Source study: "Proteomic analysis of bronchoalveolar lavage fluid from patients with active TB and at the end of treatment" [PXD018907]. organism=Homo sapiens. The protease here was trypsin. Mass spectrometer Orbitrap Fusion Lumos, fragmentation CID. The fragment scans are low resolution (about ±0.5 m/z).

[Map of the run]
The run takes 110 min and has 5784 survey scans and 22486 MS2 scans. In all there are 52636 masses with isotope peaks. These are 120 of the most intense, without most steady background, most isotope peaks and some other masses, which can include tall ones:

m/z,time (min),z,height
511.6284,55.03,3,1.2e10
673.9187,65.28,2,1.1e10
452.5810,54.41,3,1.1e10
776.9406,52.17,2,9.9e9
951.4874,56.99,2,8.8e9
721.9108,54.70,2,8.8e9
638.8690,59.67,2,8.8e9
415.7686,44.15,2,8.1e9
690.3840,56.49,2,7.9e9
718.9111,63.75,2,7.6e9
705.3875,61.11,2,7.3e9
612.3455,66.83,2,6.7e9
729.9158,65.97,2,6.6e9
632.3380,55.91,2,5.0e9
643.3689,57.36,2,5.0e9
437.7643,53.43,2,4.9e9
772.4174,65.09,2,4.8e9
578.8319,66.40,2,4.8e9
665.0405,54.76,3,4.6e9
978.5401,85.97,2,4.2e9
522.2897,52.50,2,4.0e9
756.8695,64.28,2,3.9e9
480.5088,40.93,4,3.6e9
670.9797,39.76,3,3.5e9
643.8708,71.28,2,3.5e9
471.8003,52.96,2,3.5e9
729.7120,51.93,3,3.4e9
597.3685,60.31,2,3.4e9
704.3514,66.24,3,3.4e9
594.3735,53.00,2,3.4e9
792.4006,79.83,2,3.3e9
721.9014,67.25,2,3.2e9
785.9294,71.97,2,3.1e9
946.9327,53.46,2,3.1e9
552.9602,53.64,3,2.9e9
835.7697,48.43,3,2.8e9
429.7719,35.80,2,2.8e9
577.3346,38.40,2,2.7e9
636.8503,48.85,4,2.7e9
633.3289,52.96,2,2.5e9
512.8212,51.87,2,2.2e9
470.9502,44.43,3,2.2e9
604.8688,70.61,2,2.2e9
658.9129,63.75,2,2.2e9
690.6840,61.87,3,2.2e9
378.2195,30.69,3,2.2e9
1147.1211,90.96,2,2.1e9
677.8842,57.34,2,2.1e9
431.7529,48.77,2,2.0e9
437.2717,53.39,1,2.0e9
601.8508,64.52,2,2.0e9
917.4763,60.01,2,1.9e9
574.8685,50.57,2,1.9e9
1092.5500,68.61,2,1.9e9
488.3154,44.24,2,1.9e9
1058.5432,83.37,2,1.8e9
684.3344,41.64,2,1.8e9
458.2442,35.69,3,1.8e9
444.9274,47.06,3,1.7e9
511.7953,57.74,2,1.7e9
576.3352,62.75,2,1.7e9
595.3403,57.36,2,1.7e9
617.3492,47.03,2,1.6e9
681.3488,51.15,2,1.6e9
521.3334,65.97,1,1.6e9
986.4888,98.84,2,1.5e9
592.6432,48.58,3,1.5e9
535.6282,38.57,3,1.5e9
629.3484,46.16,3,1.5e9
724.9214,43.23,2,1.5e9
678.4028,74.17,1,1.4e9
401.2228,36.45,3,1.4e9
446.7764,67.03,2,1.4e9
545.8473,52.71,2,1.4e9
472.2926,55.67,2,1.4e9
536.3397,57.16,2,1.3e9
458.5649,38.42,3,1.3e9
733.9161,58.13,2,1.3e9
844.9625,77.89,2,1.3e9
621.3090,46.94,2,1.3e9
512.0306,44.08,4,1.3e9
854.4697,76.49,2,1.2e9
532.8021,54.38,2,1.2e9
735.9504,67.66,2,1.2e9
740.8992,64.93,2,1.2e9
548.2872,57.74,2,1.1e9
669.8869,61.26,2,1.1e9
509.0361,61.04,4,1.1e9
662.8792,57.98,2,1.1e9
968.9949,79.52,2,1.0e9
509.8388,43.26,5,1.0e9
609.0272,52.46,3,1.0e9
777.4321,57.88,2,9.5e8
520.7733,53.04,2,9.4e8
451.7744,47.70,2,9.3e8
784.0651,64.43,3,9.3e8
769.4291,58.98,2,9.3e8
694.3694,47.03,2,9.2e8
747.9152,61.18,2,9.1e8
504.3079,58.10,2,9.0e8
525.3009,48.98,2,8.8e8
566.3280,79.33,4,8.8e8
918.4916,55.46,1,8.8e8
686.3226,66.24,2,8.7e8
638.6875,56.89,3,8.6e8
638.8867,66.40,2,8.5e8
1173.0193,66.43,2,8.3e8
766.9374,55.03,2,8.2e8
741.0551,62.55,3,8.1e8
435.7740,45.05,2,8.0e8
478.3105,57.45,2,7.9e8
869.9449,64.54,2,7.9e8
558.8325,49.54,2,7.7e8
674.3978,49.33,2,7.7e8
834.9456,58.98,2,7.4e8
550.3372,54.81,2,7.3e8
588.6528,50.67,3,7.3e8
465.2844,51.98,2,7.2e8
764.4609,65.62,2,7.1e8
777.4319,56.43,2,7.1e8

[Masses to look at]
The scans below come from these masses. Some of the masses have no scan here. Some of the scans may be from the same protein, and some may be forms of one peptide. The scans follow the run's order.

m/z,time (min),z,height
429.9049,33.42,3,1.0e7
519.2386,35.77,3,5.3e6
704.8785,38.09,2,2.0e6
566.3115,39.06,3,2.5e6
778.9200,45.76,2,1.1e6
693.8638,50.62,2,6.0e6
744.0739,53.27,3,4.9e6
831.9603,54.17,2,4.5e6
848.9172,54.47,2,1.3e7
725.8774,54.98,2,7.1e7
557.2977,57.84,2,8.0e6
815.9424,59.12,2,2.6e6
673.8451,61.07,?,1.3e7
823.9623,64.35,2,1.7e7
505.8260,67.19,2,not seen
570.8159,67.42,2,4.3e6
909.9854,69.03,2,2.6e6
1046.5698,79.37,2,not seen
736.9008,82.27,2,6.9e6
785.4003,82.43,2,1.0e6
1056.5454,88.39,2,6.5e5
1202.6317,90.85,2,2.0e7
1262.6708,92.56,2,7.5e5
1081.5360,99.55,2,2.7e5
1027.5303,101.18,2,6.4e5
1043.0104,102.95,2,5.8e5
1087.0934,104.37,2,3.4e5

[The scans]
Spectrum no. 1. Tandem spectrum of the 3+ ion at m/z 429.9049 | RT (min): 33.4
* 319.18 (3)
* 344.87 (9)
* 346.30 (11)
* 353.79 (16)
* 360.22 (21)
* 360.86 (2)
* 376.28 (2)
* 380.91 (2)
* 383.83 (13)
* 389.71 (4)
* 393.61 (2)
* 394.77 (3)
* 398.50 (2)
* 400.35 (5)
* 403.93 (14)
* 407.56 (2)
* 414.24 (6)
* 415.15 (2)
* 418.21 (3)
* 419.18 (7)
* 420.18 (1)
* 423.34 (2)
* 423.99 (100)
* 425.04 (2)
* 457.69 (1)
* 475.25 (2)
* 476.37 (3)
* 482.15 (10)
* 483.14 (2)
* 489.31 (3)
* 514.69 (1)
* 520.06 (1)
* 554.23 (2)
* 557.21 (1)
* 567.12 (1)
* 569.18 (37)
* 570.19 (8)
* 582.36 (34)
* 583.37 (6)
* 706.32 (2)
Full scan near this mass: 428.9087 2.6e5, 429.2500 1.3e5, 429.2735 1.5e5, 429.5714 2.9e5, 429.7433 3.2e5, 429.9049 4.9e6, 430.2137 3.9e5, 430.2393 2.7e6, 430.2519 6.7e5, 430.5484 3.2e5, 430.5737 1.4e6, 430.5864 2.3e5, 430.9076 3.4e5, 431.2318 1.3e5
Annotated peaks: y(3) (319.18); y(4) (482.15); y(5) (569.18); y(6) (706.32); y(6) 2+ (353.79); b(2) (414.24); b(4) (582.36); b(5) 2+ (360.22); b(6) 2+ (403.93); precursor-H2O 3+ (423.99); b(2) 13C (415.15); y(4) 13C (483.14); y(5) 13C (570.19); b(4) 13C (583.37)
Leading candidate: [TMT6plex]-ALPAHSYSGR
Estimated confidence: firm, 99%

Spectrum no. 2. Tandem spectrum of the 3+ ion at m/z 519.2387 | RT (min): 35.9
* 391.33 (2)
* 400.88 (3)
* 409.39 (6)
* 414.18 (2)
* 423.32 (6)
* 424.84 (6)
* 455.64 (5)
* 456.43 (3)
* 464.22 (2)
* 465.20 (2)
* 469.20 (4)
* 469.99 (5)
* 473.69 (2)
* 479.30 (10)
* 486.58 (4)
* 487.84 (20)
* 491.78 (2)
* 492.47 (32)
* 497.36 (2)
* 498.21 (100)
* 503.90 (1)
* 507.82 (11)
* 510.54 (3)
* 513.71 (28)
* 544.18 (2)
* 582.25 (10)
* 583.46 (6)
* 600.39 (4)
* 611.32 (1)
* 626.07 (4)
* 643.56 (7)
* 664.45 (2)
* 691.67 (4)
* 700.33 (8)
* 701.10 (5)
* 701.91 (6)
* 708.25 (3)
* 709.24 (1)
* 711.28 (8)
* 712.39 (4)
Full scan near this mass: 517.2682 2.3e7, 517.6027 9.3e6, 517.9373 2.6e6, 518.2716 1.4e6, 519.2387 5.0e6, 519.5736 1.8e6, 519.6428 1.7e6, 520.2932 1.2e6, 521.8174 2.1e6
Annotated peaks: y(3) (469.20); y(4) (582.25); y(5) (711.28); b(4) (708.25); b(6) 2+ (487.84); b(4) 13C (709.24); y(5) 13C (712.39)
Leading candidate: [TMT6plex]-C[Carbamidomethyl]M[Oxidation]GNHELYMR
Estimated confidence: firm, 99%

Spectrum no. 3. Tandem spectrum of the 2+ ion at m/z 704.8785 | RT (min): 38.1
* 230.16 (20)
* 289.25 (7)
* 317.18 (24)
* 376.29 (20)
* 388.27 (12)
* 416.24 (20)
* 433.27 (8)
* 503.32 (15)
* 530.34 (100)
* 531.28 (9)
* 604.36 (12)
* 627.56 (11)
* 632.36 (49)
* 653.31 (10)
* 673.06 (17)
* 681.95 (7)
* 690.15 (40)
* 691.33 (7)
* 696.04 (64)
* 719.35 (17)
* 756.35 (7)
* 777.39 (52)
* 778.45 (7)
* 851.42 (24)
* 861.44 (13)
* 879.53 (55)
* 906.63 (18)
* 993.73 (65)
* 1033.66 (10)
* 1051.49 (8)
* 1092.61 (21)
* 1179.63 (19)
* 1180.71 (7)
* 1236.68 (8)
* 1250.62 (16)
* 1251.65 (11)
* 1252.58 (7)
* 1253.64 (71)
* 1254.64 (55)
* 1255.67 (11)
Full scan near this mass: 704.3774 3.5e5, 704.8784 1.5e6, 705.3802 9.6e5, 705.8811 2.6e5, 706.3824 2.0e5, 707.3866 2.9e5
Annotated peaks: y(1) (376.29); y(2) (433.27); y(3) (530.34); y(5) (777.39); y(6) (906.63); y(7) (993.73); y(8) (1092.61); b(1) (317.18); b(2) (416.24); b(3) (503.32); b(4) (632.36); b(5) (719.35); b(6) (879.53); b(6)-H2O (861.44); a(1) (289.25); a(2) (388.27); a(4) (604.36); a(6) (851.42); precursor-H2O 2+ (696.04); y(3) 13C (531.28); y(5) 13C (778.45)
Leading candidate: [TMT6plex]-SVSESC[Carbamidomethyl]PGK[TMT6plex]
Estimated confidence: firm, 99%

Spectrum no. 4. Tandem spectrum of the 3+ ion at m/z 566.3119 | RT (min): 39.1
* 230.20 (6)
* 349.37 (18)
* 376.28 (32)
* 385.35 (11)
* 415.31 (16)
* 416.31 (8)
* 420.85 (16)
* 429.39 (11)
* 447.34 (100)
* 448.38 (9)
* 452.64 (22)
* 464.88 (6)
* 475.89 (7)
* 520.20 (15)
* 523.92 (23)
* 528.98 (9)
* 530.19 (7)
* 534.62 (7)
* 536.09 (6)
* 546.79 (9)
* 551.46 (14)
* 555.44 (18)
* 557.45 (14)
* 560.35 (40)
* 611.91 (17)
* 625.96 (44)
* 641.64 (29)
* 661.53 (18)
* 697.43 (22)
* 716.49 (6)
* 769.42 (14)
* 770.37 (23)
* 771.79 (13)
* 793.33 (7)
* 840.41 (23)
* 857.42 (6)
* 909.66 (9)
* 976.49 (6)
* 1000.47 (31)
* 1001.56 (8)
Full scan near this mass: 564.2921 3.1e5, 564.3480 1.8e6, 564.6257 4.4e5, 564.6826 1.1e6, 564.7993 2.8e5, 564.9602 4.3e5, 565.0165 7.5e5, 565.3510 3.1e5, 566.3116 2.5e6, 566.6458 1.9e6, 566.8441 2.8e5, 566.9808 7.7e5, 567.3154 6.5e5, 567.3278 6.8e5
Annotated peaks: y(1) (376.28); y(2) (447.34); y(4) (697.43); y(4) 2+ (349.37); y(5) (857.42); y(5) 2+ (429.39); y(6) 2+ (464.88); y(7) 2+ (528.98); b(2) (415.31); b(5) (769.42); b(5) 2+ (385.35); b(6) (840.41); b(6) 2+ (420.85); b(7) (1000.47); b(9) 2+ (625.96); b(10) 2+ (661.53); y(2) 13C (448.38); b(7) 13C (1001.56)
Leading candidate: [TMT6plex]-NAPEQAC[Carbamidomethyl]HLAK[TMT6plex]
Estimated confidence: firm, 99%

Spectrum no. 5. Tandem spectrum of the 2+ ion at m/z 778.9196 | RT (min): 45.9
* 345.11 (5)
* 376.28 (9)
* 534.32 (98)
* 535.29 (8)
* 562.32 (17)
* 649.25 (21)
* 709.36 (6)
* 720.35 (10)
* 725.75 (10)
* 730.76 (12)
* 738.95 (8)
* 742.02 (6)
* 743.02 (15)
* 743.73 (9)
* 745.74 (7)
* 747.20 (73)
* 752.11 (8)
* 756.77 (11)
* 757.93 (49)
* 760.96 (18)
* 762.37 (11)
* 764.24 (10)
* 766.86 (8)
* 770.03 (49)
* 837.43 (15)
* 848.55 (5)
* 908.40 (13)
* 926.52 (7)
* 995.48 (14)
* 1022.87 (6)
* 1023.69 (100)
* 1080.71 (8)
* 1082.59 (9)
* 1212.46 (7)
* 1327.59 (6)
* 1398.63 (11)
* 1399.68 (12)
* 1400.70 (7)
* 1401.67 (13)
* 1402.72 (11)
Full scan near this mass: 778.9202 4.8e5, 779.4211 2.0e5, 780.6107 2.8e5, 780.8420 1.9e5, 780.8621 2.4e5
Annotated peaks: y(1) (376.28); y(3) (534.32); y(4) (649.25); y(5) (720.35); y(6) (848.55); y(7) (995.48); y(8) (1082.59); b(4) (562.32); b(5) (709.36); b(6) (837.43); b(7) (908.40); precursor-H2O 2+ (770.03); y(3) 13C (535.29)
Leading candidate: [TMT6plex]-ASSSFQAN[Deamidated]GTK[TMT6plex]
Estimated confidence: firm, 99%

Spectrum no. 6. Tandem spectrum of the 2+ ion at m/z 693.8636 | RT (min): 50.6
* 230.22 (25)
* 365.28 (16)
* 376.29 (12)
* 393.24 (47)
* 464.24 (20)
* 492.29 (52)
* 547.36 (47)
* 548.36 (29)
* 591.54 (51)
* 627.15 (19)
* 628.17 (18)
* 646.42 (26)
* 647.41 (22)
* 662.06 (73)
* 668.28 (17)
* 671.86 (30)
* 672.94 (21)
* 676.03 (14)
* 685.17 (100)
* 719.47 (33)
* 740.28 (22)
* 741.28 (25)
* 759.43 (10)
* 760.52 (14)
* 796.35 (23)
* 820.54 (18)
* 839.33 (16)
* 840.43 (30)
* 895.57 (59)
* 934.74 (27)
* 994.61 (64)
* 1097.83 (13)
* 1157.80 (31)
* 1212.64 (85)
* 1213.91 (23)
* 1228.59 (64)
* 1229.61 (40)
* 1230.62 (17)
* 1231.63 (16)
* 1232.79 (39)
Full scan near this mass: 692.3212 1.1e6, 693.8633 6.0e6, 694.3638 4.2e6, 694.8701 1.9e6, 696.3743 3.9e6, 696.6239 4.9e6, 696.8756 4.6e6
Annotated peaks: y(5) (668.28); y(6) (796.35); y(7) (895.57); y(8) (994.61); b(1) (393.24); b(2) (492.29); b(3) (591.54); b(4) (719.47); b(5) (820.54); b(8) (1212.64); a(1) (365.28); a(2) (464.24); precursor-H2O 2+ (685.17)
Leading candidate: [TMT6plex]-YVVQTNYDR
Estimated confidence: firm, 99%

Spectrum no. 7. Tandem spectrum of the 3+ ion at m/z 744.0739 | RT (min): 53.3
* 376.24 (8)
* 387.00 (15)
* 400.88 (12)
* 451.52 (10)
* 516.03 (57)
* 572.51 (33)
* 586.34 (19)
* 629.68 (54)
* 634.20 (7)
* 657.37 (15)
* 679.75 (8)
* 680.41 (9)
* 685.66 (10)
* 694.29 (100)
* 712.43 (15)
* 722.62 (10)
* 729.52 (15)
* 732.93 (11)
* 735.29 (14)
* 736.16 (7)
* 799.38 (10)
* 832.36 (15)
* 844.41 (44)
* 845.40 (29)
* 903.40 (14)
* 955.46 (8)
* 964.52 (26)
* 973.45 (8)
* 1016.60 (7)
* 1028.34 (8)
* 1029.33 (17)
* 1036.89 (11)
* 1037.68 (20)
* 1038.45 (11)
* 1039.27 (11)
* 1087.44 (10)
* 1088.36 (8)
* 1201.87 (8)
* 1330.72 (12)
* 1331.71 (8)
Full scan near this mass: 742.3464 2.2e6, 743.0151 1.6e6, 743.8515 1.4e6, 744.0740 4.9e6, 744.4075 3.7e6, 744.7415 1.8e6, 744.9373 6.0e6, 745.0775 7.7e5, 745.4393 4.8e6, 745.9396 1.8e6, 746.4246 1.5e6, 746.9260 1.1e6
Annotated peaks: y(5) (634.20); y(7) (844.41); y(8) (973.45); y(9) (1087.44); b(3) 2+ (400.88); b(4) 2+ (451.52); b(5) 2+ (516.03); b(6) 2+ (572.51); b(7) 2+ (629.68); b(8) 2+ (694.29); b(10) 2+ (799.38); b(13) 2+ (964.52); y(7) 13C (845.40); y(9) 13C (1088.36)
Leading candidate: [TMT6plex]-K[TMT6plex]NVTELNEPLSNEER
Estimated confidence: firm, 99%

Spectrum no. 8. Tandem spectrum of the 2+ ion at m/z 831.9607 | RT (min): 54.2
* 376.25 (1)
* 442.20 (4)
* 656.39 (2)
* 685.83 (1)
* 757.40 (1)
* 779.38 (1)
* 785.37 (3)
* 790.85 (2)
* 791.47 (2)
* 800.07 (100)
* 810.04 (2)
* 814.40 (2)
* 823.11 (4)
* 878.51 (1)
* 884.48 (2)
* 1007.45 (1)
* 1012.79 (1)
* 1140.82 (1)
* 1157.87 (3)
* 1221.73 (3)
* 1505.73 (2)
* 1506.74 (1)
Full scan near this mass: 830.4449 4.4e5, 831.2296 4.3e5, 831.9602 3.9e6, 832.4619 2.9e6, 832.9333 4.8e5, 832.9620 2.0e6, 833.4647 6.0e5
Annotated peaks: y(1) (376.25); y(4) (779.38); y(8) (1221.73); b(2) (442.20); b(4) (656.39); b(5) (785.37); b(6) (884.48); precursor-H2O 2+ (823.11)
Leading candidate: [TMT6plex]-PDTIEVQQM[Oxidation]K[TMT6plex]
Estimated confidence: good, 90%

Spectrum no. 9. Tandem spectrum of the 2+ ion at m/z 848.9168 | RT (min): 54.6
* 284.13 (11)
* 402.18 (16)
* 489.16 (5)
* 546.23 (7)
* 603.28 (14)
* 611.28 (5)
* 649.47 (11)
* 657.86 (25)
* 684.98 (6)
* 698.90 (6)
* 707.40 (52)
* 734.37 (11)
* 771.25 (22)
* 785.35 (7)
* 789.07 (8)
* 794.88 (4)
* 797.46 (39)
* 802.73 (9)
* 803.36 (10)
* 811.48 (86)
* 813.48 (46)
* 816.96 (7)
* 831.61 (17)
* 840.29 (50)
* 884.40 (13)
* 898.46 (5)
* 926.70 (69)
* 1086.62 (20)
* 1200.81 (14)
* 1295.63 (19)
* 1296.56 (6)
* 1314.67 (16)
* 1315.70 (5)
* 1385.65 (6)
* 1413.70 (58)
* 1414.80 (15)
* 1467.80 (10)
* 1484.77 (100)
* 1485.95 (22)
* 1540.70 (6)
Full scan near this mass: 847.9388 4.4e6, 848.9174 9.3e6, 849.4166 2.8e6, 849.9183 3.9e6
Annotated peaks: y(3) (284.13); y(6) (611.28); y(7) (771.25); y(8) (884.40); y(13) (1295.63); b(2) (402.18); b(3) (489.16); b(4) (546.23); b(5) (603.28); b(7) (813.48); b(8) (926.70); b(9) (1086.62); b(11) (1314.67); b(12) (1413.70); b(13) (1484.77); b(14) 2+ (811.48); b(13)-NH3 (1467.80); a(7) (785.35); a(8) (898.46); a(12) (1385.65); precursor-H2O 2+ (840.29); b(11) 13C (1315.70); b(12) 13C (1414.80); b(13) 13C (1485.95)
Leading candidate: [TMT6plex]-GDSGGPLLC[Carbamidomethyl]NNVAHG
Estimated confidence: firm, 99%

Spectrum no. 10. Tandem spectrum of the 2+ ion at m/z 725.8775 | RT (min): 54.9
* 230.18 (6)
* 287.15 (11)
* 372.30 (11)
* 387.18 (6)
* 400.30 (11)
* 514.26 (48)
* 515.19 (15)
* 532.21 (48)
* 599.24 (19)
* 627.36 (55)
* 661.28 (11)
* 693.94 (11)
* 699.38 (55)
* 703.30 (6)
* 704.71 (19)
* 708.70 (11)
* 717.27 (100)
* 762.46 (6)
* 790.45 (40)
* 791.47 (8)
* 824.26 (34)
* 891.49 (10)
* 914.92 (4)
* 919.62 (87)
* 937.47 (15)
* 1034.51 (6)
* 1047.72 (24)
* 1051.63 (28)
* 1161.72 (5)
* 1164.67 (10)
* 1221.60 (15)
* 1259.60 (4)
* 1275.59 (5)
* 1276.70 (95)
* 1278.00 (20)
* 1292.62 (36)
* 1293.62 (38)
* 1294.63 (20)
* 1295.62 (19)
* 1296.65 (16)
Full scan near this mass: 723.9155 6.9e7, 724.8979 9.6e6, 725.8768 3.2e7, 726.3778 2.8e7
Annotated peaks: y(4) (532.21); y(5) (661.28); y(6) (824.26); y(7) (937.47); y(8) (1051.63); y(9) (1164.67); b(1) (287.15); b(2) (400.30); b(3) (514.26); b(4) (627.36); b(5) (790.45); b(6) (919.62); b(7) (1047.72); b(8) (1161.72); b(9) (1276.70); y(3)-NH3 (387.18); y(8)-NH3 (1034.51); b(9)-NH3 (1259.60); a(2) (372.30); a(5) (762.46); a(6) (891.49); precursor-H2O 2+ (717.27); b(5) 13C (791.47)
Leading candidate: [TMT6plex]-GLNIYEQNDR
Estimated confidence: firm, 99%

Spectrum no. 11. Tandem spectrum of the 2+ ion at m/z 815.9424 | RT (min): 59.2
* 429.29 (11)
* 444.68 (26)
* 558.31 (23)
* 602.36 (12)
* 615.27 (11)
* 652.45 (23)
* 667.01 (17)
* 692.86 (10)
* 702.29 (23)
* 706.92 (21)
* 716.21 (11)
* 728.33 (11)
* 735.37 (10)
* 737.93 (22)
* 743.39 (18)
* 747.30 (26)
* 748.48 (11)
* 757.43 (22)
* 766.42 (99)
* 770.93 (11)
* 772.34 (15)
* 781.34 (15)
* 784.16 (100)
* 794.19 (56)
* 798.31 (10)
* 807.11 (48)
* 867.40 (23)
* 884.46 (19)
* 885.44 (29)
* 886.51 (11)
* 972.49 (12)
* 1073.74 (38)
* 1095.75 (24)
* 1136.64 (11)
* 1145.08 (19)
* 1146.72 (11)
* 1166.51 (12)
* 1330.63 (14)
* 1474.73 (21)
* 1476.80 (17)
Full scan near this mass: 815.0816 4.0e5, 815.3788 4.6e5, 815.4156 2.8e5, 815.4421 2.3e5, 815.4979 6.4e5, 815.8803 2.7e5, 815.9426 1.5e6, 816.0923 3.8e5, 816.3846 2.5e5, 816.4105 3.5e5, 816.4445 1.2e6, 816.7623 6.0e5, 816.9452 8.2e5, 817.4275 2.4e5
Annotated peaks: y(7) (747.30); y(10) (1073.74); y(12) (1330.63); b(2) (429.29); b(3) (558.31); b(4) (615.27); b(5) (728.33); b(6) (884.46); b(11) 2+ (706.92); b(12) 2+ (757.43); y(8)-H2O (885.44); b(6)-NH3 (867.40); precursor-H2O 2+ (807.11); y(7) 13C (748.48); y(8)-H2O 13C (886.51)
Leading candidate: [TMT6plex]-AQEGLRPGTLC[Carbamidomethyl]TV
Estimated confidence: firm, 99%

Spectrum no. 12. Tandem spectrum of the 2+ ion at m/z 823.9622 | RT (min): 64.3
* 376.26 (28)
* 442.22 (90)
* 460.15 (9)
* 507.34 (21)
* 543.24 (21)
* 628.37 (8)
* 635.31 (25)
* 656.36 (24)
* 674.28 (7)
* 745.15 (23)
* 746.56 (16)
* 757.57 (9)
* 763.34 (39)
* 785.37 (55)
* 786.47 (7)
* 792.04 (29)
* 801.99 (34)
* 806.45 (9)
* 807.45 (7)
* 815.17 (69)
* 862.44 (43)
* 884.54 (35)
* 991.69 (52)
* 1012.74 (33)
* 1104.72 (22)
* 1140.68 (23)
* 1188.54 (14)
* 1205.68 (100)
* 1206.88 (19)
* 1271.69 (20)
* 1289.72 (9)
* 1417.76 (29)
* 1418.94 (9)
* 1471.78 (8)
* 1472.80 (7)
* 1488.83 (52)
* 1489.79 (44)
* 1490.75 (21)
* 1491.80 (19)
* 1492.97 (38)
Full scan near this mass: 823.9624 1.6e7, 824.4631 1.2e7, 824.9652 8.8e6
Against scan 8, the neutral mass is about 16.00 Da lighter. The peaks in common include scan 8's b(2), b(4), b(5), b(6) and y(1). Shifted by that mass: scan 8's y(4) to 763.34, y(8) to 1205.68.
Annotated peaks: y(1) (376.26); y(2) (507.34); y(3) (635.31); y(4) (763.34); y(5) (862.44); y(6) (991.69); y(7) (1104.72); y(8) (1205.68); b(2) (442.22); b(3) (543.24); b(4) (656.36); b(5) (785.37); b(6) (884.54); b(7) (1012.74); b(8) (1140.68); b(9) (1271.69); a(4) (628.37); precursor-H2O 2+ (815.17); b(5) 13C (786.47); y(8) 13C (1206.88)
Leading candidate: [TMT6plex]-PDTIEVQQMK[TMT6plex]
Estimated confidence: firm, 99%

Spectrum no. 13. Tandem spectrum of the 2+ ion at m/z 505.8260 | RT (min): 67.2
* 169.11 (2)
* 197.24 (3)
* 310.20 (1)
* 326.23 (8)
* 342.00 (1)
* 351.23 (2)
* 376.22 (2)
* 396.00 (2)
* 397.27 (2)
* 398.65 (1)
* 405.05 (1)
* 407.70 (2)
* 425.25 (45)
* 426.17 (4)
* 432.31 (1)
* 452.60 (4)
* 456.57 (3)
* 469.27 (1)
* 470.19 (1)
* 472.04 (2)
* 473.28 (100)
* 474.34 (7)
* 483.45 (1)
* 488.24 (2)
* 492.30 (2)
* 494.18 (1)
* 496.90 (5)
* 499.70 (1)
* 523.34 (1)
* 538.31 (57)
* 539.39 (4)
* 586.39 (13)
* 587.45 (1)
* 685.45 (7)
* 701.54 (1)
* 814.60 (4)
Annotated peaks: y(1) (376.22); y(2) (473.28); y(3) (586.39); y(4) (685.45); b(3) (326.23); b(4) (425.25); b(5) (538.31); a(4) (397.27); precursor-H2O 2+ (496.90); b(4) 13C (426.17); y(2) 13C (474.34); b(5) 13C (539.39); y(3) 13C (587.45)
Leading candidate: DIPVLPK[TMT6plex]
Estimated confidence: good, 90%

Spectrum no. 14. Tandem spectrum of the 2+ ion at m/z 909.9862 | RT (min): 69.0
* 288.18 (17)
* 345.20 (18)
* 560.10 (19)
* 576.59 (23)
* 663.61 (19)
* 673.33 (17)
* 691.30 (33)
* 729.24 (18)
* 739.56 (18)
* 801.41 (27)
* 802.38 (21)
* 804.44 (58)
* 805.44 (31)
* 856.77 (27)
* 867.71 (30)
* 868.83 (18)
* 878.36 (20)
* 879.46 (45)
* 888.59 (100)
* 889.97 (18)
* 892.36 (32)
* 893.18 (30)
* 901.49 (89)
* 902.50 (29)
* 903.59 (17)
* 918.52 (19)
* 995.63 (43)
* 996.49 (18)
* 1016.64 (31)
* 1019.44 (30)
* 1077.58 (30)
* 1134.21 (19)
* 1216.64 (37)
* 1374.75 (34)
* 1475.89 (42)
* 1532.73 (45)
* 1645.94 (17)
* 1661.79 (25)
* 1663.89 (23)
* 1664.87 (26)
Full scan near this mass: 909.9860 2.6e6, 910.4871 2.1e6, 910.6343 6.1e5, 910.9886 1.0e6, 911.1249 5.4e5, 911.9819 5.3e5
Annotated peaks: y(2) (288.18); y(7) (801.41); b(1) (345.20); b(5) (691.30); b(6) (804.44); b(5)-H2O (673.33); b(6) 13C (805.44)
Leading candidate: [TMT6plex]-DTGTSLITGPTEEIR
Estimated confidence: fair, 80%

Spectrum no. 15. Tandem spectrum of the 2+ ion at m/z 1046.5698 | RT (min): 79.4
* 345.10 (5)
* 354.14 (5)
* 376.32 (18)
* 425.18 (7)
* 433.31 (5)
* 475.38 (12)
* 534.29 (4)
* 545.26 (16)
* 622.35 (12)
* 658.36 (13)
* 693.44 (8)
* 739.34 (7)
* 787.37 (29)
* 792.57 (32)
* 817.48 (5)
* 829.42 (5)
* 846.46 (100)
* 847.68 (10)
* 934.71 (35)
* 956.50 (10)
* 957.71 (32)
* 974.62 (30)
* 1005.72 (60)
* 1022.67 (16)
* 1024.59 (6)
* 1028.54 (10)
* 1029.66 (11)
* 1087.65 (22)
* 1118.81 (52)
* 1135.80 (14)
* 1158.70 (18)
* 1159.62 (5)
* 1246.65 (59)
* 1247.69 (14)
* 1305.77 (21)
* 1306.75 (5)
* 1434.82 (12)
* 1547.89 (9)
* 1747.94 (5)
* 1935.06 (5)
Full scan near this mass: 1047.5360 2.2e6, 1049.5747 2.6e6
Annotated peaks: y(1) (376.32); y(2) (433.31); y(3) (534.29); y(6) (846.46); y(7) (974.62); y(8) (1087.65); y(9) (1158.70); y(10) (1305.77); y(11) (1434.82); y(12) (1547.89); y(14) (1747.94); b(1) (345.10); b(3) (545.26); b(4) (658.36); b(5) (787.37); b(6) (934.71); b(7) (1005.72); b(8) (1118.81); b(9) (1246.65); y(6)-NH3 (829.42); y(7)-H2O (956.50); y(9) 13C (1159.62); b(9) 13C (1247.69); y(10) 13C (1306.75)
Leading candidate: [TMT6plex]-DAELEFAIQPNTTGK[TMT6plex]
Estimated confidence: firm, 99%

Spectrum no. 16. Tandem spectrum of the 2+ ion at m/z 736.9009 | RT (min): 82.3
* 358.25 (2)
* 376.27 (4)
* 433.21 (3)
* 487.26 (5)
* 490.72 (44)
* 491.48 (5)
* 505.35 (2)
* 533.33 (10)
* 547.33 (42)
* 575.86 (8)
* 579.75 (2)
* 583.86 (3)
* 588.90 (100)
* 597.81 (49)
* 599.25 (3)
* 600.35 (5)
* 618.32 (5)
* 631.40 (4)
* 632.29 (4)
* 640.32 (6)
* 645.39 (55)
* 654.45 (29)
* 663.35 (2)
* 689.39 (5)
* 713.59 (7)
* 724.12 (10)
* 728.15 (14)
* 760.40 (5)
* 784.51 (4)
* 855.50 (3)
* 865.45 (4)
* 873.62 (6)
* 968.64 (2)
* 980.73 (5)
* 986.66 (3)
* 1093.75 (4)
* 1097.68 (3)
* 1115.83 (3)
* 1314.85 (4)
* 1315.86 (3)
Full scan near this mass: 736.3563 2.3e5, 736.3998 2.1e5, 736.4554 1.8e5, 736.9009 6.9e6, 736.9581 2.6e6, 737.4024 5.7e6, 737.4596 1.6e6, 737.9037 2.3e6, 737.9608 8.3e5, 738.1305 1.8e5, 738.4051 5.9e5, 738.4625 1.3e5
Annotated peaks: b(6) (865.45); b(7) (980.73); b(7) 2+ (490.72); b(8) (1093.75); b(8) 2+ (547.33); b(9) 2+ (597.81); b(10) 2+ (654.45); b(9)-H2O 2+ (588.90); precursor-H2O 2+ (728.15)
Leading candidate: [TMT6plex]-ALGQEHDITLF
Estimated confidence: good, 95%

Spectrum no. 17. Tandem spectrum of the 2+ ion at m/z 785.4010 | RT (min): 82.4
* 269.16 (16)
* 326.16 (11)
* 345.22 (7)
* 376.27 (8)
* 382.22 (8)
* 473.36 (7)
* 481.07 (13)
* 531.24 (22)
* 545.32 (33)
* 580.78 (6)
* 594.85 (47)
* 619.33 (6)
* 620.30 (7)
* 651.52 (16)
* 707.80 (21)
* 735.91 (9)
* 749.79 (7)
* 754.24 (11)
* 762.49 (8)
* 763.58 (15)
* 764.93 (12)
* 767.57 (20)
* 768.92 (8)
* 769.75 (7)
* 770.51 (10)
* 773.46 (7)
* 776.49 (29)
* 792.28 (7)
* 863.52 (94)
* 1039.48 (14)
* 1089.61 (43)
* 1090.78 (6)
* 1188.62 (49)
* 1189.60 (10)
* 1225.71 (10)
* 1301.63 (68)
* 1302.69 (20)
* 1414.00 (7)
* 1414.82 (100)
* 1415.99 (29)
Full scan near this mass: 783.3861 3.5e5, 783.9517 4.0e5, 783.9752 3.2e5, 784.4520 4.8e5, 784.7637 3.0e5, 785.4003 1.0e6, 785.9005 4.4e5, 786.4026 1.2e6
Annotated peaks: y(2) (269.16); y(3) (382.22); y(4) (481.07); y(9) (1039.48); b(2) (531.24); b(4) (792.28); b(5) (863.52); b(7) (1089.61); b(8) (1188.62); b(9) (1301.63); b(10) (1414.82); y(6)-H2O 2+ (345.22); precursor-H2O 2+ (776.49); b(7) 13C (1090.78); b(8) 13C (1189.60); b(9) 13C (1302.69); b(10) 13C (1415.99)
Leading candidate: [TMT6plex]-WDTC[Carbamidomethyl]APEVILH
Estimated confidence: good, 95%

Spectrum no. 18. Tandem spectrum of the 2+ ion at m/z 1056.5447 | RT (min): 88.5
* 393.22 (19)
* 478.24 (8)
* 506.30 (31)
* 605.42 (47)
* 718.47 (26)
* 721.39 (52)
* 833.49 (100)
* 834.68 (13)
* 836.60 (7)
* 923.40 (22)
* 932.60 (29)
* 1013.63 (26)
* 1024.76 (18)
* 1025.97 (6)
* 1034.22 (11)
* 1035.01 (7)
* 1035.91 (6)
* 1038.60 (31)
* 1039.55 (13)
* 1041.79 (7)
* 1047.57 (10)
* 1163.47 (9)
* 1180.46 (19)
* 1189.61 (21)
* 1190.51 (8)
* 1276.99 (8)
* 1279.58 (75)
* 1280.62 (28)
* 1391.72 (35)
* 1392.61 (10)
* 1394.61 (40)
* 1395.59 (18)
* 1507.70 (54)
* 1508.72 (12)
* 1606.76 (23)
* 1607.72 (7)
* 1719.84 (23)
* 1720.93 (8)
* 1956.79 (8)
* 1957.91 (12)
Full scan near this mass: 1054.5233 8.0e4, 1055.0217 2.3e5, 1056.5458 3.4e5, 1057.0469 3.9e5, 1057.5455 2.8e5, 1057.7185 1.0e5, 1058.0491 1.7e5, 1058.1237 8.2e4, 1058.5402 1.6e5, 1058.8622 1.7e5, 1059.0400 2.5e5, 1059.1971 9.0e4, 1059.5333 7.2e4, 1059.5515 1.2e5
Annotated peaks: y(6) (721.39); y(8) (923.40); y(10) (1180.46); y(11) (1279.58); y(12) (1394.61); y(13) (1507.70); y(14) (1606.76); y(15) (1719.84); b(1) (393.22); b(2) (506.30); b(3) (605.42); b(4) (718.47); b(5) (833.49); b(6) (932.60); b(8) (1189.61); b(10) (1391.72); y(10)-NH3 (1163.47); a(2) (478.24); precursor-H2O 2+ (1047.57); b(5) 13C (834.68); b(8) 13C (1190.51); y(11) 13C (1280.62); b(10) 13C (1392.61); y(12) 13C (1395.59); y(13) 13C (1508.72); y(14) 13C (1607.72)
Leading candidate: [TMT6plex]-YLVLDVQESDC[Carbamidomethyl]SVLSR
Estimated confidence: firm, 99%

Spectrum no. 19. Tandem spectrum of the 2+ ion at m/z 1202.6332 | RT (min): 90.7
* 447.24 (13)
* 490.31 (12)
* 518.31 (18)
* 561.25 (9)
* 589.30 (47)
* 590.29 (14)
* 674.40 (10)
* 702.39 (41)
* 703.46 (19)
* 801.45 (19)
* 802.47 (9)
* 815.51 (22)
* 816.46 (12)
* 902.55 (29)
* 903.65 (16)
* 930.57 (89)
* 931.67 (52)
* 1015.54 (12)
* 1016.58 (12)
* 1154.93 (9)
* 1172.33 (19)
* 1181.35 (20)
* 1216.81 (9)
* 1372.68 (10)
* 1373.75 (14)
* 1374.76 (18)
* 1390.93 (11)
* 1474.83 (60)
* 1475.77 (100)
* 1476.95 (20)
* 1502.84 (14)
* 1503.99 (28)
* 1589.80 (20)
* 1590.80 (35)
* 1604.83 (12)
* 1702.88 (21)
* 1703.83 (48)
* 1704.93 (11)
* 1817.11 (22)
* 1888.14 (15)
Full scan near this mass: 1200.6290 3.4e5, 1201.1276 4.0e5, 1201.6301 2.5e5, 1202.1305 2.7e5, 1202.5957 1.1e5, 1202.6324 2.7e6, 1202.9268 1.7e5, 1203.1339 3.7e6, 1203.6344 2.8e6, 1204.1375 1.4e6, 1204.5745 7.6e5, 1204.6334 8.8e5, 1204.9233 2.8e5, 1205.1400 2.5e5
Annotated peaks: y(7) (801.45); y(9) (1015.54); y(13) (1373.75); y(14) (1474.83); y(15) (1589.80); y(16) (1702.88); b(2) (447.24); b(3) (518.31); b(4) (589.30); b(5) (702.39); b(6) (815.51); b(7) (930.57); b(13) (1502.84); a(3) (490.31); a(4) (561.25); a(5) (674.40); y(8) or a(7) (902.55); b(4) 13C (590.29); b(5) 13C (703.46); y(7) 13C (802.47); b(6) 13C (816.46); b(7) 13C (931.67)
Leading candidate: [TMT6plex]-GC[Carbamidomethyl]AAILDTGTSLITGPTEEIR
Estimated confidence: firm, 99%

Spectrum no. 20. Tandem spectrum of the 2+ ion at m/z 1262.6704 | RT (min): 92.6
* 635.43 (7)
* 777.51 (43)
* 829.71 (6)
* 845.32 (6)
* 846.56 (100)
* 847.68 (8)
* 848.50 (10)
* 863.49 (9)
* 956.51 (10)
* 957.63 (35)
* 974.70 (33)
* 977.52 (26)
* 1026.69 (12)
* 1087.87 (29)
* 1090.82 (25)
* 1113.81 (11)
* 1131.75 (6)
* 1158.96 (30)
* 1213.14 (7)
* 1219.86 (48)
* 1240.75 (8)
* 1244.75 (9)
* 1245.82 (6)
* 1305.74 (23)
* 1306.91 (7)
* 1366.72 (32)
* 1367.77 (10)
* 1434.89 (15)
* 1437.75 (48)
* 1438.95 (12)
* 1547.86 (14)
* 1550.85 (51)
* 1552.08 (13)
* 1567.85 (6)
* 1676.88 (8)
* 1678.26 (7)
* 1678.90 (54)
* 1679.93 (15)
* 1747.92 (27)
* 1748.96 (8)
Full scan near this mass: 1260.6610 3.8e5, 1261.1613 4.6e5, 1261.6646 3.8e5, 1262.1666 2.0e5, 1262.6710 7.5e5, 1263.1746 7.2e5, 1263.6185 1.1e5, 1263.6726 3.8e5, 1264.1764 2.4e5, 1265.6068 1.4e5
Compared with scan 15, the neutral mass is about 432.20 Da heavier. The peaks in common include scan 15's y(6), y(7), y(8), y(9), y(10), y(11), y(12) and y(14). Moved by the same mass: that scan's b(1) to 777.51 (b(5) here), b(3) to 977.52 (b(7) here), b(4) to 1090.82 (b(8) here), b(5) to 1219.86 (b(9) here), b(6) to 1366.72 (b(10) here).
Annotated peaks: y(4) (635.43); y(6) (846.56); y(7) (974.70); y(8) (1087.87); y(9) (1158.96); y(10) (1305.74); y(11) (1434.89); y(12) (1547.86); y(13) (1676.88); y(14) (1747.92); b(5) (777.51); b(6) (848.50); b(7) (977.52); b(8) (1090.82); b(9) (1219.86); b(10) (1366.72); b(11) (1437.75); b(12) (1550.85); b(13) (1678.90); y(6)-NH3 (829.71); y(7)-H2O (956.51); y(7)-NH3 (957.63); y(6) 13C (847.68); y(10) 13C (1306.91); b(10) 13C (1367.77); b(11) 13C (1438.95); b(13) 13C (1679.93); y(14) 13C (1748.96)
Leading candidate: [TMT6plex]-VTTMDAELEFAIQPNTTGK[TMT6plex]
Estimated confidence: firm, 99%

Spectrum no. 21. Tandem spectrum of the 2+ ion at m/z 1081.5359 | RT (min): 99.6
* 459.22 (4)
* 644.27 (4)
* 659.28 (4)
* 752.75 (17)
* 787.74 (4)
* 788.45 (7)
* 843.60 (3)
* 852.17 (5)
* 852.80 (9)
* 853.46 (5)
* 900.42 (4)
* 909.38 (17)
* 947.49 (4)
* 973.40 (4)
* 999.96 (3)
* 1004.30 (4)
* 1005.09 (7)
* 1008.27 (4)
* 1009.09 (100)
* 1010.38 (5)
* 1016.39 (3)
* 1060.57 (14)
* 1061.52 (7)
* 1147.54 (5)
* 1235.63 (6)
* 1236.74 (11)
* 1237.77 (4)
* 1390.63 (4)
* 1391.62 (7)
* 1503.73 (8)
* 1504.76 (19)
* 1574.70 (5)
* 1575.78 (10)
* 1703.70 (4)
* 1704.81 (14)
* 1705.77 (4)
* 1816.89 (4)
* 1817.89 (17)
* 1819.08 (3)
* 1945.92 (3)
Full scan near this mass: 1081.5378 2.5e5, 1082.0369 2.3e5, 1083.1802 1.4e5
Annotated peaks: y(4) (459.22); y(6) (659.28); y(8) (900.42); b(4) (644.27); b(7) (947.49); b(8) (1060.57); b(9) (1147.54); b(11) (1390.63); b(12) (1503.73); b(13) (1574.70); b(14) (1703.70); b(15) (1816.89); b(8) 13C (1061.52)
Leading candidate: [TMT6plex]-LEGDSTDLSDQIAELQAQ
Estimated confidence: good, 90%

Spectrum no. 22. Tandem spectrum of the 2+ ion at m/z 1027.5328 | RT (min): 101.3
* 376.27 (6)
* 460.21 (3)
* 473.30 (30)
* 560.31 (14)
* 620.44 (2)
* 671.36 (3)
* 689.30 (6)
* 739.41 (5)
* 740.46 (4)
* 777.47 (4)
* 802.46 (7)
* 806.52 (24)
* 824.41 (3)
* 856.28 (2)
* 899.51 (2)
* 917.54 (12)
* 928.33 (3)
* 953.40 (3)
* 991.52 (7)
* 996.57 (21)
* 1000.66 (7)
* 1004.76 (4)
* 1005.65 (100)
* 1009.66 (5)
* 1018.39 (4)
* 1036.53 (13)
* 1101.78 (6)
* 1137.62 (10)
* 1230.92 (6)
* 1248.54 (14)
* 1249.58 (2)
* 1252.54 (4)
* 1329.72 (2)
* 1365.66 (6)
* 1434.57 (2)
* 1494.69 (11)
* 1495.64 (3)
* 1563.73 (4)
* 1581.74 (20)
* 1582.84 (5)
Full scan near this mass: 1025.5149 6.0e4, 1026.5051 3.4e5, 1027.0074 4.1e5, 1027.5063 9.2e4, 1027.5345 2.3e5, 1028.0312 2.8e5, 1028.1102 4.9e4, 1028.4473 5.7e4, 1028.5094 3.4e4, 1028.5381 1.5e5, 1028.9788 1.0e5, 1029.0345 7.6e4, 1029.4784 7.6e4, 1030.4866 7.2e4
Annotated peaks: y(1) (376.27); y(2) (473.30); y(3) (560.31); y(4) (689.30); y(5) (802.46); y(6) (917.54); y(8) (1101.78); y(10) (1329.72); b(7) (824.41); b(8) (953.40); b(10) (1137.62); b(11) (1252.54); b(12) (1365.66); b(13) (1494.69); b(14) (1581.74); y(4)-H2O (671.36); y(6)-H2O (899.51); b(7)-H2O (806.52); b(14)-H2O (1563.73); b(13) 13C (1495.64); b(14) 13C (1582.84)
Leading candidate: ADLFYDVEALDLESPK[TMT6plex]
Estimated confidence: firm, 99%

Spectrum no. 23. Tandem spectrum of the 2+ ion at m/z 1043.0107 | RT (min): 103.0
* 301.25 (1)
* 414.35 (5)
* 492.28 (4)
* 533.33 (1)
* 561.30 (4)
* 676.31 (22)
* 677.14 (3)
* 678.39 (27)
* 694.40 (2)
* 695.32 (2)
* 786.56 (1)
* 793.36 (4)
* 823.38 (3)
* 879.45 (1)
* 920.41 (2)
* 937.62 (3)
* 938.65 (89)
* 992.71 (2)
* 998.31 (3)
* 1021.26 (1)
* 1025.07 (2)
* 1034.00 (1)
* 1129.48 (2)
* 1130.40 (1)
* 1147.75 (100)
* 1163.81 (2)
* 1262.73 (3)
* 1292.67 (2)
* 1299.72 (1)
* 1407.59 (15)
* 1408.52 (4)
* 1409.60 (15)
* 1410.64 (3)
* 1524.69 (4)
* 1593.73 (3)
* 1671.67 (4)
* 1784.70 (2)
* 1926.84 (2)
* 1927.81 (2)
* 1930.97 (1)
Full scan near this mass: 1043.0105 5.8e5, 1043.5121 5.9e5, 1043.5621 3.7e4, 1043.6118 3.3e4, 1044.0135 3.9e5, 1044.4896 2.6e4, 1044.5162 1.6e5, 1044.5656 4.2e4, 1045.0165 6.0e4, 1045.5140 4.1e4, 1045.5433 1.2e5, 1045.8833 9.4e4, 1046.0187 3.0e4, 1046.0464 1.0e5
Annotated peaks: y(4) (492.28); y(6) (678.39); y(7) (793.36); y(10) (1147.75); y(11) (1262.73); y(12) (1409.60); y(13) (1524.69); y(14) (1671.67); y(15) (1784.70); b(1) (301.25); b(2) (414.35); b(3) (561.30); b(4) (676.31); b(5) (823.38); b(6) (938.65); b(9) (1292.67); b(10) (1407.59); b(12) (1593.73); y(10)-H2O (1129.48); b(6)-H2O (920.41); a(3) (533.33); b(4) 13C (677.14); b(10) 13C (1408.52); y(12) 13C (1410.64)
Leading candidate: [TMT6plex]-ALFDFDPQEDGELGFR
Estimated confidence: firm, 99%

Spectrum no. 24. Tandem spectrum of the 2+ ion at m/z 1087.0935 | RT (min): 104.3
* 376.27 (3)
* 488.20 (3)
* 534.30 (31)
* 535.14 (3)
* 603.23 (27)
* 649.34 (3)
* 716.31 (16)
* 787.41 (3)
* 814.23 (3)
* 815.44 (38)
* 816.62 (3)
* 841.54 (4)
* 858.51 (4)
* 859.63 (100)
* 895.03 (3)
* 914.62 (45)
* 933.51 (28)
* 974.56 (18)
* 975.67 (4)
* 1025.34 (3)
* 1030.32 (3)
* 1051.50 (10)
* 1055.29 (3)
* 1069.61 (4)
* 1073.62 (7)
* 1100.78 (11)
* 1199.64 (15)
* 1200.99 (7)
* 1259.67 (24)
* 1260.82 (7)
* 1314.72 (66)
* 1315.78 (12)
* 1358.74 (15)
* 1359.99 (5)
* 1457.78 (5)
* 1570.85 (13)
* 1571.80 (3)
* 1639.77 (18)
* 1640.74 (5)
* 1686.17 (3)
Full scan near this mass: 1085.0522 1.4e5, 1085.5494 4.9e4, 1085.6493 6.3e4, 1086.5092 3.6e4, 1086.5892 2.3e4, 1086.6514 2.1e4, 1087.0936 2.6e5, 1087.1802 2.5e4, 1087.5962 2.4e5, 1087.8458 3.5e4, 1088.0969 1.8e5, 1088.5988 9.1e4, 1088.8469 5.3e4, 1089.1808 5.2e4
Annotated peaks: y(1) (376.27); y(3) (534.30); y(4) (649.34); y(6) (859.63); y(7) (974.56); y(8) (1073.62); y(9) (1259.67); y(10) (1358.74); y(11) (1457.78); y(12) (1570.85); b(2) (488.20); b(3) (603.23); b(4) (716.31); b(5) (815.44); b(6) (914.62); b(8) (1199.64); b(9) (1314.72); b(12) (1639.77); y(6)-H2O (841.54); a(5) (787.41); y(3) 13C (535.14); b(5) 13C (816.62); y(7) 13C (975.67); y(9) 13C (1260.82); b(9) 13C (1315.78); y(12) 13C (1571.80); b(12) 13C (1640.74)
Leading candidate: [TMT6plex]-EEDLVVWVDPLDGTK[TMT6plex]
Estimated confidence: firm, 99%

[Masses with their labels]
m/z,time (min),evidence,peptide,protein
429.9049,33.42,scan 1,[TMT6plex]-ALPAHSYSGR,VTN
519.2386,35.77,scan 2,[TMT6plex]-C[Carbamidomethyl]M[Oxidation]GNHELYMR,MSN (or a close relative)
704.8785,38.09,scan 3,[TMT6plex]-SVSESC[Carbamidomethyl]PGK[TMT6plex],HRG
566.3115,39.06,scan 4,[TMT6plex]-NAPEQAC[Carbamidomethyl]HLAK[TMT6plex],YWHAG
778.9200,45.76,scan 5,[TMT6plex]-ASSSFQAN[Deamidated]GTK[TMT6plex],NAPSA
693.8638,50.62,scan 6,[TMT6plex]-YVVQTNYDR,ASAH1
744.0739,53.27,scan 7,[TMT6plex]-K[TMT6plex]NVTELNEPLSNEER,YWHAG
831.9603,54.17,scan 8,[TMT6plex]-PDTIEVQQM[Oxidation]K[TMT6plex],MSN (or a close relative)
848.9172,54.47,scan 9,[TMT6plex]-GDSGGPLLC[Carbamidomethyl]NNVAHG,CTSG
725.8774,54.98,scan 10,[TMT6plex]-GLNIYEQNDR,MSN
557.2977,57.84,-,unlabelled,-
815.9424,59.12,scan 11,[TMT6plex]-AQEGLRPGTLC[Carbamidomethyl]TV,CTSG
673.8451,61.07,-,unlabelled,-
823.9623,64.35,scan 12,[TMT6plex]-PDTIEVQQMK[TMT6plex],MSN (or a close relative)
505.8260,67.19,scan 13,DIPVLPK[TMT6plex],MUCL1
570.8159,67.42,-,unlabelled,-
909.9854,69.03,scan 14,[TMT6plex]-DTGTSLITGPTEEIR (uncertain),"NAPSA, if the peptide is right"
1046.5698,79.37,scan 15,[TMT6plex]-DAELEFAIQPNTTGK[TMT6plex],MSN (or a close relative)
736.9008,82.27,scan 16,[TMT6plex]-ALGQEHDITLF,CLIC6
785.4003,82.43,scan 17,[TMT6plex]-WDTC[Carbamidomethyl]APEVILH,BPNT1
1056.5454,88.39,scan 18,[TMT6plex]-YLVLDVQESDC[Carbamidomethyl]SVLSR,HRG
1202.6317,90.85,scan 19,[TMT6plex]-GC[Carbamidomethyl]AAILDTGTSLITGPTEEIR,NAPSA
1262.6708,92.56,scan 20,[TMT6plex]-VTTMDAELEFAIQPNTTGK[TMT6plex],MSN (or a close relative)
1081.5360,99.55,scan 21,[TMT6plex]-LEGDSTDLSDQIAELQAQ,MYH9
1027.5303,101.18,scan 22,ADLFYDVEALDLESPK[TMT6plex],HRG
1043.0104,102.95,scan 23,[TMT6plex]-ALFDFDPQEDGELGFR,GRB2
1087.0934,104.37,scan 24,[TMT6plex]-EEDLVVWVDPLDGTK[TMT6plex],BPNT1

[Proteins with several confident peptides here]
- Scans 2, 8, 10, 12, 15 and 20: 5 peptides of Moesin (MSN, P26038). These scans cover residues 9-27, 224-233, 284-293 and 297-306 of its 577 residues. 4 of the peptides could also come from a close relative.
- Scans 3, 18 and 22: 3 peptides of Histidine-rich glycoprotein (HRG, P04196). These scans cover residues 68-83, 220-235 and 499-507 of its 525 residues.
- Scans 4 and 7: 2 peptides of 14-3-3 protein gamma (YWHAG, P61981). These scans cover residues 28-42 and 188-198 of its 247 residues.
- Scans 5 and 19: 2 peptides of Napsin-A (NAPSA, O96009). These scans cover residues 126-136 and 277-297 of its 420 residues. Scan 14 may belong here too.
- Scans 9 and 11: 2 peptides of Cathepsin G (CTSG, P08311). These scans cover residues 132-144 and 199-213 of its 255 residues.
- Scans 17 and 24: 2 peptides of 3'(2'),5'-bisphosphate nucleotidase 1 (BPNT1, O95861). These scans cover residues 109-123 and 246-256 of its 308 residues.